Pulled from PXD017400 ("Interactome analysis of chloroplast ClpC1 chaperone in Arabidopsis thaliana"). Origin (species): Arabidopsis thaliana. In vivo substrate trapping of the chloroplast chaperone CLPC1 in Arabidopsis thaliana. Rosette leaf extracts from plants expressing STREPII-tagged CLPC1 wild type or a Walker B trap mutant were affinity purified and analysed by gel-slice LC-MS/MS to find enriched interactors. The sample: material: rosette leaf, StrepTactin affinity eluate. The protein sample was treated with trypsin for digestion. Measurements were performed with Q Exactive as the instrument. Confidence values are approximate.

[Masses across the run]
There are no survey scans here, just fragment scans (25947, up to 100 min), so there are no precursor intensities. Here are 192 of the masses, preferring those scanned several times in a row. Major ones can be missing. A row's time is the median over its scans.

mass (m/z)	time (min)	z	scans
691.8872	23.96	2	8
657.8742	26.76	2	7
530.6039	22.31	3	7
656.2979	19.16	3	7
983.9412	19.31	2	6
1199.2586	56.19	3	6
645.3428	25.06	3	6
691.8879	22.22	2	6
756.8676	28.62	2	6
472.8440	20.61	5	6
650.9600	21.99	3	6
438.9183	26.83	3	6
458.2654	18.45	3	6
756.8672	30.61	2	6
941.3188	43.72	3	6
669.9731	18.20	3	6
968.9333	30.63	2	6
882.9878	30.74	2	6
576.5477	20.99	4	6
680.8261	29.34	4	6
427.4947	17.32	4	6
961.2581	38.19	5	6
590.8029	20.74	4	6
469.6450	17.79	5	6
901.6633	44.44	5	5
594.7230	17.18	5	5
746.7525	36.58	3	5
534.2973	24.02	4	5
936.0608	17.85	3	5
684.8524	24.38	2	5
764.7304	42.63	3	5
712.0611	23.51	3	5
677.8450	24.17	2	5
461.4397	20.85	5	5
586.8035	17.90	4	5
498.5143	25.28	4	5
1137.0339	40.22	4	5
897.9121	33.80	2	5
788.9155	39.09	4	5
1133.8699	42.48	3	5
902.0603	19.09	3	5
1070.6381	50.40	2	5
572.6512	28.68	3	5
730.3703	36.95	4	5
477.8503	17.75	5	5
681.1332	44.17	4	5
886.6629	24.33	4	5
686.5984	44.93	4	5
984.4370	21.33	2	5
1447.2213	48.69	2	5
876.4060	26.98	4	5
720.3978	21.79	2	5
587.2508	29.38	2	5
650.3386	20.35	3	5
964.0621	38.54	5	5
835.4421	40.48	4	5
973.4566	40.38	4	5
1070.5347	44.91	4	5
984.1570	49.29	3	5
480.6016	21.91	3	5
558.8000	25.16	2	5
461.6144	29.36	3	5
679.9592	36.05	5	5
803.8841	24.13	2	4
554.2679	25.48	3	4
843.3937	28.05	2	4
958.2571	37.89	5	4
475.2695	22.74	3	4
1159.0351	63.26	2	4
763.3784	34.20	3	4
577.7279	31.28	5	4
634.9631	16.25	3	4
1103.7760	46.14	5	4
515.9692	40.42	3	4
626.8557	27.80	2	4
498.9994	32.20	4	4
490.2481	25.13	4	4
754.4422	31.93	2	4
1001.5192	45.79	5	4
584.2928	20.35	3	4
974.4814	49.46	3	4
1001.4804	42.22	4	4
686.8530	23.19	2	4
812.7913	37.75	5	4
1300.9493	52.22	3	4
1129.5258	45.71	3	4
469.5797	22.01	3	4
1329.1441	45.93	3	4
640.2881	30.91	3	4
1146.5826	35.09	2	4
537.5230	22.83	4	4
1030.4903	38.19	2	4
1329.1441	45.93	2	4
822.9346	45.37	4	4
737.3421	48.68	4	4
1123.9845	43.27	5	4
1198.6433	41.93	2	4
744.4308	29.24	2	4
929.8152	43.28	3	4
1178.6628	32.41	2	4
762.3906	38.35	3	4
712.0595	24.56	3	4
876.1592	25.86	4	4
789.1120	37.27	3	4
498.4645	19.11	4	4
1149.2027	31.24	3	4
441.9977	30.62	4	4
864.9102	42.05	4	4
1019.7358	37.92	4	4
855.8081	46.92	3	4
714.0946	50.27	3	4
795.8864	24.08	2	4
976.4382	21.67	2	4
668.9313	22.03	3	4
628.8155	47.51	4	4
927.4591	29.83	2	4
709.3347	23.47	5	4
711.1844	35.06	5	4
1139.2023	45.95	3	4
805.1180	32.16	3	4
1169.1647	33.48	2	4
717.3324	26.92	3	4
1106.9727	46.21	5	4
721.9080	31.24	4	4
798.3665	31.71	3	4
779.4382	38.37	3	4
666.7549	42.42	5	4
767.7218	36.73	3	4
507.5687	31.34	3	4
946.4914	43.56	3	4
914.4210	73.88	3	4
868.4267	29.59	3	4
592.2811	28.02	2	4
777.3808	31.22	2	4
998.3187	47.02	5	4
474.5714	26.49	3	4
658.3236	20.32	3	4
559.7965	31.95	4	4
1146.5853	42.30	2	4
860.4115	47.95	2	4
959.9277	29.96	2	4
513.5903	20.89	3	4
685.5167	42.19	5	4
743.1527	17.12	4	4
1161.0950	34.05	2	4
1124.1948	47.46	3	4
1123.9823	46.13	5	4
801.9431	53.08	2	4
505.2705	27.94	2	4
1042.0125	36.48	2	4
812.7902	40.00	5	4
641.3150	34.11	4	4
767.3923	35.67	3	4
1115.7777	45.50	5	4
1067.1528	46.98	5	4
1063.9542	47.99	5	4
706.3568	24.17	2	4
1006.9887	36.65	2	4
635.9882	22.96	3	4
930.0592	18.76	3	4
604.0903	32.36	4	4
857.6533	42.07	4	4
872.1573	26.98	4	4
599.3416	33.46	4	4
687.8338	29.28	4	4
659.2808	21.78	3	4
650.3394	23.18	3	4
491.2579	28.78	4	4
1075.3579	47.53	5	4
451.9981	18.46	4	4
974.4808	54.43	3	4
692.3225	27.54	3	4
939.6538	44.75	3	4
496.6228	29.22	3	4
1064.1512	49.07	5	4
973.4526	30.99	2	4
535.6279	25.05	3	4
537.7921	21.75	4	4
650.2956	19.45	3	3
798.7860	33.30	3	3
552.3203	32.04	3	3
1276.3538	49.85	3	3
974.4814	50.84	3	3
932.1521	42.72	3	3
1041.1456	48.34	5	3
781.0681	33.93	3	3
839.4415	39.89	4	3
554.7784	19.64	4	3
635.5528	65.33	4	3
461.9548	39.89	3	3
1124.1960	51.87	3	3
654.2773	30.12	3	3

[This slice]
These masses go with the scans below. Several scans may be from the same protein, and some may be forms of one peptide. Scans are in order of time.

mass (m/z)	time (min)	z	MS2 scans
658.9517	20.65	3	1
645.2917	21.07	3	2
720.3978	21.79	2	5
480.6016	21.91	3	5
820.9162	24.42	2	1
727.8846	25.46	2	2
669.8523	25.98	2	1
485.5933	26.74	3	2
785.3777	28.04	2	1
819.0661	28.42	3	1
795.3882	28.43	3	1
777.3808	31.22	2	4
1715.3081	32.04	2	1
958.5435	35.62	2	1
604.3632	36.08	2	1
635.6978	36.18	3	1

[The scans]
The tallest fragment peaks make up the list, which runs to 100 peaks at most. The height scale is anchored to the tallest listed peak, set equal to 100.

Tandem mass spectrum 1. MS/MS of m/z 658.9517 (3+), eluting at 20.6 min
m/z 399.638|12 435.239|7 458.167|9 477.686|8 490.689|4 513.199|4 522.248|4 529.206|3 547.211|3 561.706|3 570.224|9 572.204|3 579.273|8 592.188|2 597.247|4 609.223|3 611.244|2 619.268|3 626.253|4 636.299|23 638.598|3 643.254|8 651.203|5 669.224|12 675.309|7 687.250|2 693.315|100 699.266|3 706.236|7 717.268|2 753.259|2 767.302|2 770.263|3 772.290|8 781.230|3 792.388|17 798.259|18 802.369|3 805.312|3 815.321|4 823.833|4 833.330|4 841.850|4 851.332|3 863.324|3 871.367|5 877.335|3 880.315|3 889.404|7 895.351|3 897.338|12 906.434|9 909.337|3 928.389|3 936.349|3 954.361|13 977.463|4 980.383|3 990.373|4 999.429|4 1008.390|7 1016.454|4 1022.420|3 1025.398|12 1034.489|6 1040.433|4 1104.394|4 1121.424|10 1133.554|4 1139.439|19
Sequence: MVGENNEVTANVGGGSSSNK, carrying an aluminium ion in place of three protons (+23.958 Da) at an undetermined site
ID confidence: 90%
From: Chaperone protein ClpC1, chloroplastic (CLPC1, Q9FI56)
Peak annotations: [(522.248, "y5"), (579.273, "y6"), (619.268, "y7-NH3"), (636.299, "y7"), (651.203, "b6-H2O"), (669.224, "b6"), (675.309, "y8-H2O"), (693.315, "y8"), (781.230, "b7-NH3"), (792.388, "y9"), (798.259, "b7"), (880.315, "b8-NH3"), (889.404, "y10-NH3"), (897.338, "b8"), (906.434, "y10"), (977.463, "y11"), (980.383, "b9-H2O")]

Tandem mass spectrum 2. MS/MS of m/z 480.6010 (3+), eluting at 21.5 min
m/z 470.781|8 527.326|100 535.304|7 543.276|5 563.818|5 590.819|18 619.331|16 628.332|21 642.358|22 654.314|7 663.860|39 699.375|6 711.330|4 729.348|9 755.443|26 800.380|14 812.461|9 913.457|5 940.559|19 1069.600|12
Sequence: LAE[Carbamidomethyl]EGKLDPVVGR
ID confidence: 60%
Alternative assignments: LAEE[Carbamidomethyl]GKLDPVVGR (prob. 10%)
The peaks do not settle the modification site.
From: Chaperone protein ClpC1, chloroplastic (CLPC1, Q9FI56) (or a close relative), if the peptide is right
Peak annotations (top candidate): [(470.781, "y9²⁺"), (527.326, "y5"), (535.304, "y10²⁺"), (619.331, "y11-H2O²⁺"), (628.332, "y11²⁺"), (642.358, "y6"), (663.860, "y12²⁺"), (755.443, "y7"), (913.457, "b8"), (940.559, "y9"), (1069.600, "y10")]

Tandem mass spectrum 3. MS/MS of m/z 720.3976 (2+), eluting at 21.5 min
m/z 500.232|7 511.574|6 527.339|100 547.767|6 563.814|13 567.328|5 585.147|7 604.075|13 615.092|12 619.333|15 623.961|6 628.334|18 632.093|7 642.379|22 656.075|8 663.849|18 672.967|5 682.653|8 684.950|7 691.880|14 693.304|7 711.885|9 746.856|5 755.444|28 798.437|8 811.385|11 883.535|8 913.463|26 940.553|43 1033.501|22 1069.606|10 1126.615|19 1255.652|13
Sequence: LAEE[Carbamidomethyl]GKLDPVVGR
ID confidence: 70%
From: Chaperone protein ClpC1, chloroplastic (CLPC1, Q9FI56) (or a close relative), if the peptide is right
Peak annotations: [(500.232, "b4"), (527.339, "y5"), (563.814, "y10²⁺"), (619.333, "y11-H2O²⁺"), (628.334, "y11²⁺"), (663.849, "y12²⁺"), (711.885, "precursor-NH3²⁺"), (755.444, "y7"), (798.437, "b7"), (883.535, "y8"), (913.463, "b8"), (940.553, "y9"), (1126.615, "y10"), (1255.652, "y11")]

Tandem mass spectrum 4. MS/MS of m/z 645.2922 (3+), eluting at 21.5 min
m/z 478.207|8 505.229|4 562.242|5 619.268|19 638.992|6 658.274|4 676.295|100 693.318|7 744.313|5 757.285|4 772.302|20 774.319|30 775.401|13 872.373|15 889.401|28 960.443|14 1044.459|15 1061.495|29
Sequence: MVGENNEVTANVGGGSSSN[Ammonia-loss]K
ID confidence: 35%
From: Chaperone protein ClpC1, chloroplastic (CLPC1, Q9FI56), if the peptide is right
Peak annotations: [(505.229, "y5"), (562.242, "y6"), (619.268, "y7"), (658.274, "y8-H2O"), (676.295, "y8"), (693.318, "y15-H2O²⁺"), (757.285, "b7-NH3"), (774.319, "b7"), (872.373, "y10-NH3"), (889.401, "y10"), (960.443, "y11"), (1044.459, "y12-NH3"), (1061.495, "y12")]

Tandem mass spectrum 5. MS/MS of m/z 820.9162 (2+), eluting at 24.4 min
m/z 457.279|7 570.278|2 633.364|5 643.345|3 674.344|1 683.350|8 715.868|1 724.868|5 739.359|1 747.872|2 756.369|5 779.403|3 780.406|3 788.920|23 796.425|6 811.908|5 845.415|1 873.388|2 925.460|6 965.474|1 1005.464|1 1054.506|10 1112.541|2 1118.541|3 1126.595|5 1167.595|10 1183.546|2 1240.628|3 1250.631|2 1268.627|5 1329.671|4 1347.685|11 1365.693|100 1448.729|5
Sequence: KM[Oxidation]PTLEEYGTNLTK
ID confidence: 99%
From: Chaperone protein ClpC1, chloroplastic (CLPC1, Q9FI56) (or a close relative)
Peak annotations: [(457.279, "y4-H2O"), (570.278, "int PTLEE"), (633.364, "y6"), (674.344, "y12-H2O²⁺"), (683.350, "y12²⁺"), (739.359, "b13-NH3²⁺"), (747.872, "b13²⁺"), (779.403, "y7-NH3"), (788.920, "precursor-CH4SO²⁺"), (796.425, "y7"), (811.908, "precursor-H2O²⁺"), (845.415, "b7"), (925.460, "y8"), (1054.506, "y9"), (1167.595, "y10"), (1250.631, "y11-H2O"), (1268.627, "y11"), (1329.671, "b12-CH4SO"), (1347.685, "y12-H2O"), (1365.693, "y12"), (1448.729, "y13-CH4SO")]

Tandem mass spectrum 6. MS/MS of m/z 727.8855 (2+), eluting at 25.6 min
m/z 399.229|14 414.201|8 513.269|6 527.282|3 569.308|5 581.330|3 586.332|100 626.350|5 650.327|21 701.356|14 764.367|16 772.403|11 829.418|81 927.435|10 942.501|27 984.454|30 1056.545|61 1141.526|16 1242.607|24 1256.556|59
Sequence: VLE[Carbamidomethyl]NLGADPSNIR
ID confidence: 65%
Alternative assignments: [Carbamidomethyl]-VLENLGADPSNIR (prob. 25%)
The peaks do not settle the modification site.
From: Chaperone protein ClpC1, chloroplastic (CLPC1, Q9FI56) (or a close relative)
Peak annotations (top candidate): [(399.229, "b3"), (414.201, "int LE[Carbamidomethyl]N"), (513.269, "b4"), (527.282, "int LE[Carbamidomethyl]NL"), (569.308, "y5-NH3"), (586.332, "y5"), (626.350, "b5"), (701.356, "y6"), (772.403, "y7"), (829.418, "y8"), (942.501, "y9"), (1056.545, "y10"), (1242.607, "y11")]

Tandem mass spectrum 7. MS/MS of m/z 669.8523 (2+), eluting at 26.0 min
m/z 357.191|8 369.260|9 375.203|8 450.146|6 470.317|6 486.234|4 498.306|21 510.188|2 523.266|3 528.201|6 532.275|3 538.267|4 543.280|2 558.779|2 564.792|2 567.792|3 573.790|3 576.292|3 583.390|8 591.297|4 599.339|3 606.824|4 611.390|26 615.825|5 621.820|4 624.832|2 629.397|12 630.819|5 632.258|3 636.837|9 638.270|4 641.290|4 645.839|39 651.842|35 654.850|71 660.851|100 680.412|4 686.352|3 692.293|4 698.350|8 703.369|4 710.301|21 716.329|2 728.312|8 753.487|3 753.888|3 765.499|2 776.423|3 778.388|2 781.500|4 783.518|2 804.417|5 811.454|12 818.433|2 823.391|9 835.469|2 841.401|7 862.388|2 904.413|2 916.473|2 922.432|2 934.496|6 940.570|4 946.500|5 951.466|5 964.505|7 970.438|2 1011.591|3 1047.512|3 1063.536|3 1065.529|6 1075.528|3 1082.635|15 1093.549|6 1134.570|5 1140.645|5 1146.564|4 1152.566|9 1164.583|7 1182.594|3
Sequence: RVLELSLEEAR, carrying an aluminium ion in place of three protons (+23.958 Da) at an undetermined site
ID confidence: 90%
From: Chaperone protein ClpC1, chloroplastic (CLPC1, Q9FI56) (or a close relative)
Peak annotations: [(357.191, "y3-H2O"), (369.260, "b3"), (375.203, "y3"), (498.306, "b4"), (510.188, "y4-H2O"), (528.201, "y4"), (538.267, "b9-H2O²⁺"), (573.790, "b10-H2O²⁺"), (583.390, "a5"), (611.390, "b5"), (641.290, "y5"), (660.851, "precursor-H2O²⁺"), (680.412, "b6-H2O"), (710.301, "y6-H2O"), (728.312, "y6"), (823.391, "y7-H2O"), (841.401, "y7"), (946.500, "b8-H2O"), (964.505, "b8"), (970.438, "y8"), (1065.529, "y9-H2O"), (1075.528, "b9-H2O"), (1093.549, "b9"), (1146.564, "b10-H2O"), (1164.583, "b10"), (1182.594, "y10")]

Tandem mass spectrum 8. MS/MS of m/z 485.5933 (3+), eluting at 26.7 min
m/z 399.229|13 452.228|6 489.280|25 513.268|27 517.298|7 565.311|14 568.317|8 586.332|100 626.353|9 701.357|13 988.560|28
Sequence: [Carbamidomethyl]-VLENLGADPSNIR
ID confidence: 70%
From: Chaperone protein ClpC1, chloroplastic (CLPC1, Q9FI56) (or a close relative), if the peptide is right
Peak annotations: [(399.229, "b3"), (489.280, "y4"), (513.268, "b4"), (568.317, "y5-H2O"), (586.332, "y5"), (626.353, "b5"), (701.357, "y6")]

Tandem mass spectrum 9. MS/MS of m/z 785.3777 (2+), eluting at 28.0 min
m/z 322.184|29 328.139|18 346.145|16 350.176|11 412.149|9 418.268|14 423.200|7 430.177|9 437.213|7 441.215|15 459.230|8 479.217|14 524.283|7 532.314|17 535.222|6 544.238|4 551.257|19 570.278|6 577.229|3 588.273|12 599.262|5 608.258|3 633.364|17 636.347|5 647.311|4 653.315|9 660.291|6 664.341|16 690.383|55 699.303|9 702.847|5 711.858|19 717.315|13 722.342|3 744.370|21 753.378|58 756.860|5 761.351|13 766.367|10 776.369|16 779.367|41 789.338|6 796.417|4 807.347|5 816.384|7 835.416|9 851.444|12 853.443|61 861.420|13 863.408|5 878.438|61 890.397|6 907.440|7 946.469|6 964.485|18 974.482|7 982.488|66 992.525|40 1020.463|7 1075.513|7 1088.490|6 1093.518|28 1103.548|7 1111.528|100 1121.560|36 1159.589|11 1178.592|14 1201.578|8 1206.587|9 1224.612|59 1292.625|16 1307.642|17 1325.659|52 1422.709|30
Sequence: no reliable match

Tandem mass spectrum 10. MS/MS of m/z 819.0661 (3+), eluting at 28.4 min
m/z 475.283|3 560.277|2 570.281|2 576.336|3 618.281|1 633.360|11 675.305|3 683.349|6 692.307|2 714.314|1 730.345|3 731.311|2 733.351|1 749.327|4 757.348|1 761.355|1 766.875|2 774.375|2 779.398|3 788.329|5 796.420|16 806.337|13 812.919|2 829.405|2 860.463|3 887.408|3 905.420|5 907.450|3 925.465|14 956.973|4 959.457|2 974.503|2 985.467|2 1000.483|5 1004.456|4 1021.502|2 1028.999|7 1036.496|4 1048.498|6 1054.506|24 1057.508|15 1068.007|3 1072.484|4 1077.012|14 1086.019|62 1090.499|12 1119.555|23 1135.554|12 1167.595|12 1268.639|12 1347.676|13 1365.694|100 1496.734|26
Relative to scan 5, this peptide measures about 814.36 Da heavier. Recurring here: that scan's y6, y7, y8, y9, y10, y11, y12 and y12²⁺.
Sequence: ANVGGGSSSNKMPTLEEYGTNLTK
ID confidence: 99%
From: Chaperone protein ClpC1, chloroplastic (CLPC1, Q9FI56)
Peak annotations: [(475.283, "y4"), (570.281, "int PTLEE"), (576.336, "y5"), (633.360, "y6"), (683.349, "y12²⁺"), (757.348, "b16-NH3²⁺"), (779.398, "y7-NH3"), (796.420, "y7"), (812.919, "y14²⁺"), (907.450, "y8-H2O"), (925.465, "y8"), (956.973, "y17²⁺"), (959.457, "b11"), (1000.483, "y18²⁺"), (1028.999, "y19²⁺"), (1036.496, "y9-H2O"), (1048.498, "y20-H2O²⁺"), (1054.506, "y9"), (1057.508, "y20²⁺"), (1072.484, "b12-H2O"), (1077.012, "y21-H2O²⁺"), (1086.019, "y21²⁺"), (1090.499, "b12"), (1135.554, "y22²⁺"), (1167.595, "y10"), (1268.639, "y11"), (1347.676, "y12-H2O"), (1365.694, "y12"), (1496.734, "y13")]

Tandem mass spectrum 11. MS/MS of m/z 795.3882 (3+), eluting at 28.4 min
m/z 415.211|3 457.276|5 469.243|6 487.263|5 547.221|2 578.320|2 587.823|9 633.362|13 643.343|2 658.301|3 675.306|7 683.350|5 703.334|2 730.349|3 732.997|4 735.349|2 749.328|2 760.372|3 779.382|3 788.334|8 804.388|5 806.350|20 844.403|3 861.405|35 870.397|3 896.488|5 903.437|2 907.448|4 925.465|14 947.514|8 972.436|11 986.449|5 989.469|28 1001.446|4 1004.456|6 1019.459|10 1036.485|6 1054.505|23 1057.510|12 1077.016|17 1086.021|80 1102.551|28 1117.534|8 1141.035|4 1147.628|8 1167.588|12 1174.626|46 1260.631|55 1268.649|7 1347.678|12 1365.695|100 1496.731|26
Relative to scan 10, this peptide measures about 71.03 Da lighter. Recurring here: that scan's y9, y10, y11, y12, y12²⁺, y13, y20²⁺ and y21²⁺. Moved by the same mass: that scan's b12 to 1019.459 (b11 here).
Sequence: NVGGGSSSNKMPTLEEYGTNLTK
ID confidence: 90%
From: Chaperone protein ClpC1, chloroplastic (CLPC1, Q9FI56)
Peak annotations: [(457.276, "y4-H2O"), (633.362, "y6"), (683.350, "y12²⁺"), (730.349, "b15²⁺"), (907.448, "y8-H2O"), (925.465, "y8"), (1001.446, "b11-H2O"), (1019.459, "b11"), (1054.505, "y9"), (1057.510, "y20²⁺"), (1077.016, "y21-H2O²⁺"), (1086.021, "y21²⁺"), (1167.588, "y10"), (1268.649, "y11"), (1347.678, "y12-H2O"), (1365.695, "y12"), (1496.731, "y13")]

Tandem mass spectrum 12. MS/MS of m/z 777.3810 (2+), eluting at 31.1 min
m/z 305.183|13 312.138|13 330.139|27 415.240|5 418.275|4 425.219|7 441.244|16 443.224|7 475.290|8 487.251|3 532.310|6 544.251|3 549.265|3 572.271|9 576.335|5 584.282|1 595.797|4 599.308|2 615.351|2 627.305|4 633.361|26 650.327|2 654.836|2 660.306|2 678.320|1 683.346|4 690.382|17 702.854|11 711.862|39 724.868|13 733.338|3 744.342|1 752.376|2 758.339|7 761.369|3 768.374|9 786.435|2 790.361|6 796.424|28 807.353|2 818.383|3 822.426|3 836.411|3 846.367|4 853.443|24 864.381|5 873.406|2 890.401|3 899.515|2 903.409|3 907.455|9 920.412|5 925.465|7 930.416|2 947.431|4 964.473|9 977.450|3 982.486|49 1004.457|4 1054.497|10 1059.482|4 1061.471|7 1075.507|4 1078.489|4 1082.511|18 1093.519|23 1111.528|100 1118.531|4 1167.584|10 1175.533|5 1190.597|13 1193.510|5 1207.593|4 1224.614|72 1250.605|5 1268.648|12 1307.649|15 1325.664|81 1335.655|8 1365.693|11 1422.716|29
Sequence: MPTLEEYGTNLTK[Carbamidomethyl]
ID confidence: 60%
Alternative assignments: MPTLEE[Carbamidomethyl]YGTNLTK (prob. 5%)
The peaks do not settle the modification site.
From: Chaperone protein ClpC1, chloroplastic (CLPC1, Q9FI56) (or a close relative), if the peptide is right
Peak annotations (top candidate): [(305.183, "y2"), (312.138, "b3-H2O"), (425.219, "b4-H2O"), (532.310, "y4"), (572.271, "b5"), (615.351, "y5-H2O"), (633.361, "y5"), (690.382, "y6"), (702.854, "y12-H2O²⁺"), (711.862, "y12²⁺"), (733.338, "int PTLEEY"), (768.374, "precursor-H2O²⁺"), (836.411, "y7-NH3"), (846.367, "b7-H2O"), (853.443, "y7"), (864.381, "b7"), (964.473, "y8-H2O"), (982.486, "y8"), (1093.519, "y9-H2O"), (1111.528, "y9"), (1207.593, "y10-NH3"), (1224.614, "y10"), (1307.649, "y11-H2O"), (1325.664, "y11"), (1422.716, "y12")]

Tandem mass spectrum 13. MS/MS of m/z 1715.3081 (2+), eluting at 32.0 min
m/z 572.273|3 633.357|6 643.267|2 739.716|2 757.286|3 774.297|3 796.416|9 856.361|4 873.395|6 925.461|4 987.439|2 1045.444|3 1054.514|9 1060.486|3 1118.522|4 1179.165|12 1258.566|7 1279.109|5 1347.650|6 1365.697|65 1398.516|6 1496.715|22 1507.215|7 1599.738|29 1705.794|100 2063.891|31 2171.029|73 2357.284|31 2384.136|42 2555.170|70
Sequence: MVGENNEVTANVGGGSSSNKMPTLEEYGTNLTK via the M+1 peak
ID confidence: 90%
From: Chaperone protein ClpC1, chloroplastic (CLPC1, Q9FI56)
Peak annotations: [(633.357, "y6"), (757.286, "b7-NH3"), (774.297, "b7"), (796.416, "y7"), (856.361, "b8-NH3"), (925.461, "y8"), (1045.444, "b10"), (1054.514, "y9"), (1258.566, "b12"), (1347.650, "y12-H2O"), (1365.697, "y12"), (1496.715, "y13"), (1599.738, "y31²⁺"), (1705.794, "precursor-H2O²⁺"), (2063.891, "b21"), (2171.029, "y21"), (2384.136, "y23")]

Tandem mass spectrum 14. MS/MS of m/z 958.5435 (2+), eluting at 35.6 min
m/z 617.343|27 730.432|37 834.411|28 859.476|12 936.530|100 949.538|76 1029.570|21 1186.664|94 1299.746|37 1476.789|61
Sequence: IIGRGSGFVAVEIPFTPR
ID confidence: 90%
From: Chaperone protein ClpC1, chloroplastic (CLPC1, Q9FI56) (or a close relative)
Peak annotations: [(617.343, "y5"), (730.432, "y6"), (859.476, "y7"), (949.538, "precursor-H2O²⁺"), (1029.570, "y9"), (1186.664, "b12"), (1299.746, "b13"), (1476.789, "y14")]

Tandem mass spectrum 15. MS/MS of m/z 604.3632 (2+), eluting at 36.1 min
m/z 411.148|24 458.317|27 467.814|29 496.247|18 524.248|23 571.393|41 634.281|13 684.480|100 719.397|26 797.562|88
Sequence: GSEHLLLGLLR
ID confidence: 99%
From: Chaperone protein ClpC1, chloroplastic (CLPC1, Q9FI56) (or a close relative)
Peak annotations: [(467.814, "y8²⁺"), (524.248, "b5"), (571.393, "y5"), (684.480, "y6"), (797.562, "y7")]

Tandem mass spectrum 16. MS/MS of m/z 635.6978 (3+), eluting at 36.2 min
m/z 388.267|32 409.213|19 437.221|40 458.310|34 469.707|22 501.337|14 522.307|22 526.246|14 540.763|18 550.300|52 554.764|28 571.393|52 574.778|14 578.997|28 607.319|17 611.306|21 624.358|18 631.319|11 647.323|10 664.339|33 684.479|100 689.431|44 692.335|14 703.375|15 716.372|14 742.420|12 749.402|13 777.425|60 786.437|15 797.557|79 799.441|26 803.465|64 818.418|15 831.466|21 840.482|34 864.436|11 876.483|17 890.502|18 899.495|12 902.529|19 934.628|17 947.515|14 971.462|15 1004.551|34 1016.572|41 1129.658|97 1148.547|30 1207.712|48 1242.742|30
Against scan 15, the neutral mass is about 697.36 Da heavier. The peaks in common include that scan's y5, y6 and y7.
Sequence: LGHNYIGSEHLLLGLLR
ID confidence: 90%
From: Chaperone protein ClpC1, chloroplastic (CLPC1, Q9FI56) (or a close relative)
Peak annotations: [(458.310, "y4"), (554.764, "b10²⁺"), (571.393, "y5"), (578.997, "y15³⁺"), (611.306, "b11²⁺"), (684.479, "y6"), (797.557, "y7"), (934.628, "y8"), (971.462, "b9"), (1207.712, "y11")]

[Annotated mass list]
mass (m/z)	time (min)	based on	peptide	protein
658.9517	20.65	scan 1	MVGENNEVTANVGGGSSSNK plus an aluminium ion in place of three protons (+23.958 Da), site not determined	CLPC1
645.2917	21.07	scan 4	MVGENNEVTANVGGGSSSN[Ammonia-loss]K (only a guess)	CLPC1, if the peptide is right
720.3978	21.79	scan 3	LAEE[Carbamidomethyl]GKLDPVVGR (uncertain)	CLPC1 (or a close relative), if the peptide is right
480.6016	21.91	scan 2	LAE[Carbamidomethyl]EGKLDPVVGR (uncertain)	CLPC1 (or a close relative), if the peptide is right
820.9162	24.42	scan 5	KM[Oxidation]PTLEEYGTNLTK	CLPC1 (or a close relative)
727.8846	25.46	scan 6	VLE[Carbamidomethyl]NLGADPSNIR (site uncertain)	CLPC1 (or a close relative)
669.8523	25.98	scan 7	RVLELSLEEAR plus an aluminium ion in place of three protons (+23.958 Da), site not determined	CLPC1 (or a close relative)
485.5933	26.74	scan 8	[Carbamidomethyl]-VLENLGADPSNIR (uncertain)	CLPC1 (or a close relative), if the peptide is right
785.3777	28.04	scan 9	unknown	-
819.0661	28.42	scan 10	ANVGGGSSSNKMPTLEEYGTNLTK	CLPC1
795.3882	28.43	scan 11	NVGGGSSSNKMPTLEEYGTNLTK	CLPC1
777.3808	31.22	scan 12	MPTLEEYGTNLTK[Carbamidomethyl] (uncertain)	CLPC1 (or a close relative), if the peptide is right
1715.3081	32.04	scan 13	MVGENNEVTANVGGGSSSNKMPTLEEYGTNLTK via the M+1 peak	CLPC1
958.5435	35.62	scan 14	IIGRGSGFVAVEIPFTPR	CLPC1 (or a close relative)
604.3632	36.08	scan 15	GSEHLLLGLLR	CLPC1 (or a close relative)
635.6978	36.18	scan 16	LGHNYIGSEHLLLGLLR	CLPC1 (or a close relative)

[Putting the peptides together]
- Scans 1, 5, 6, 7, 10, 11, 13, 14, 15 and 16: 10 peptides of Chaperone protein ClpC1, chloroplastic (CLPC1, Q9FI56). These scans cover residues 159-176, 179-189, 191-207, 216-228 and 234-266 of its 929 residues. 6 of the peptides could also come from a close relative. Scans 2, 3, 4, 8 and 12 may belong here too.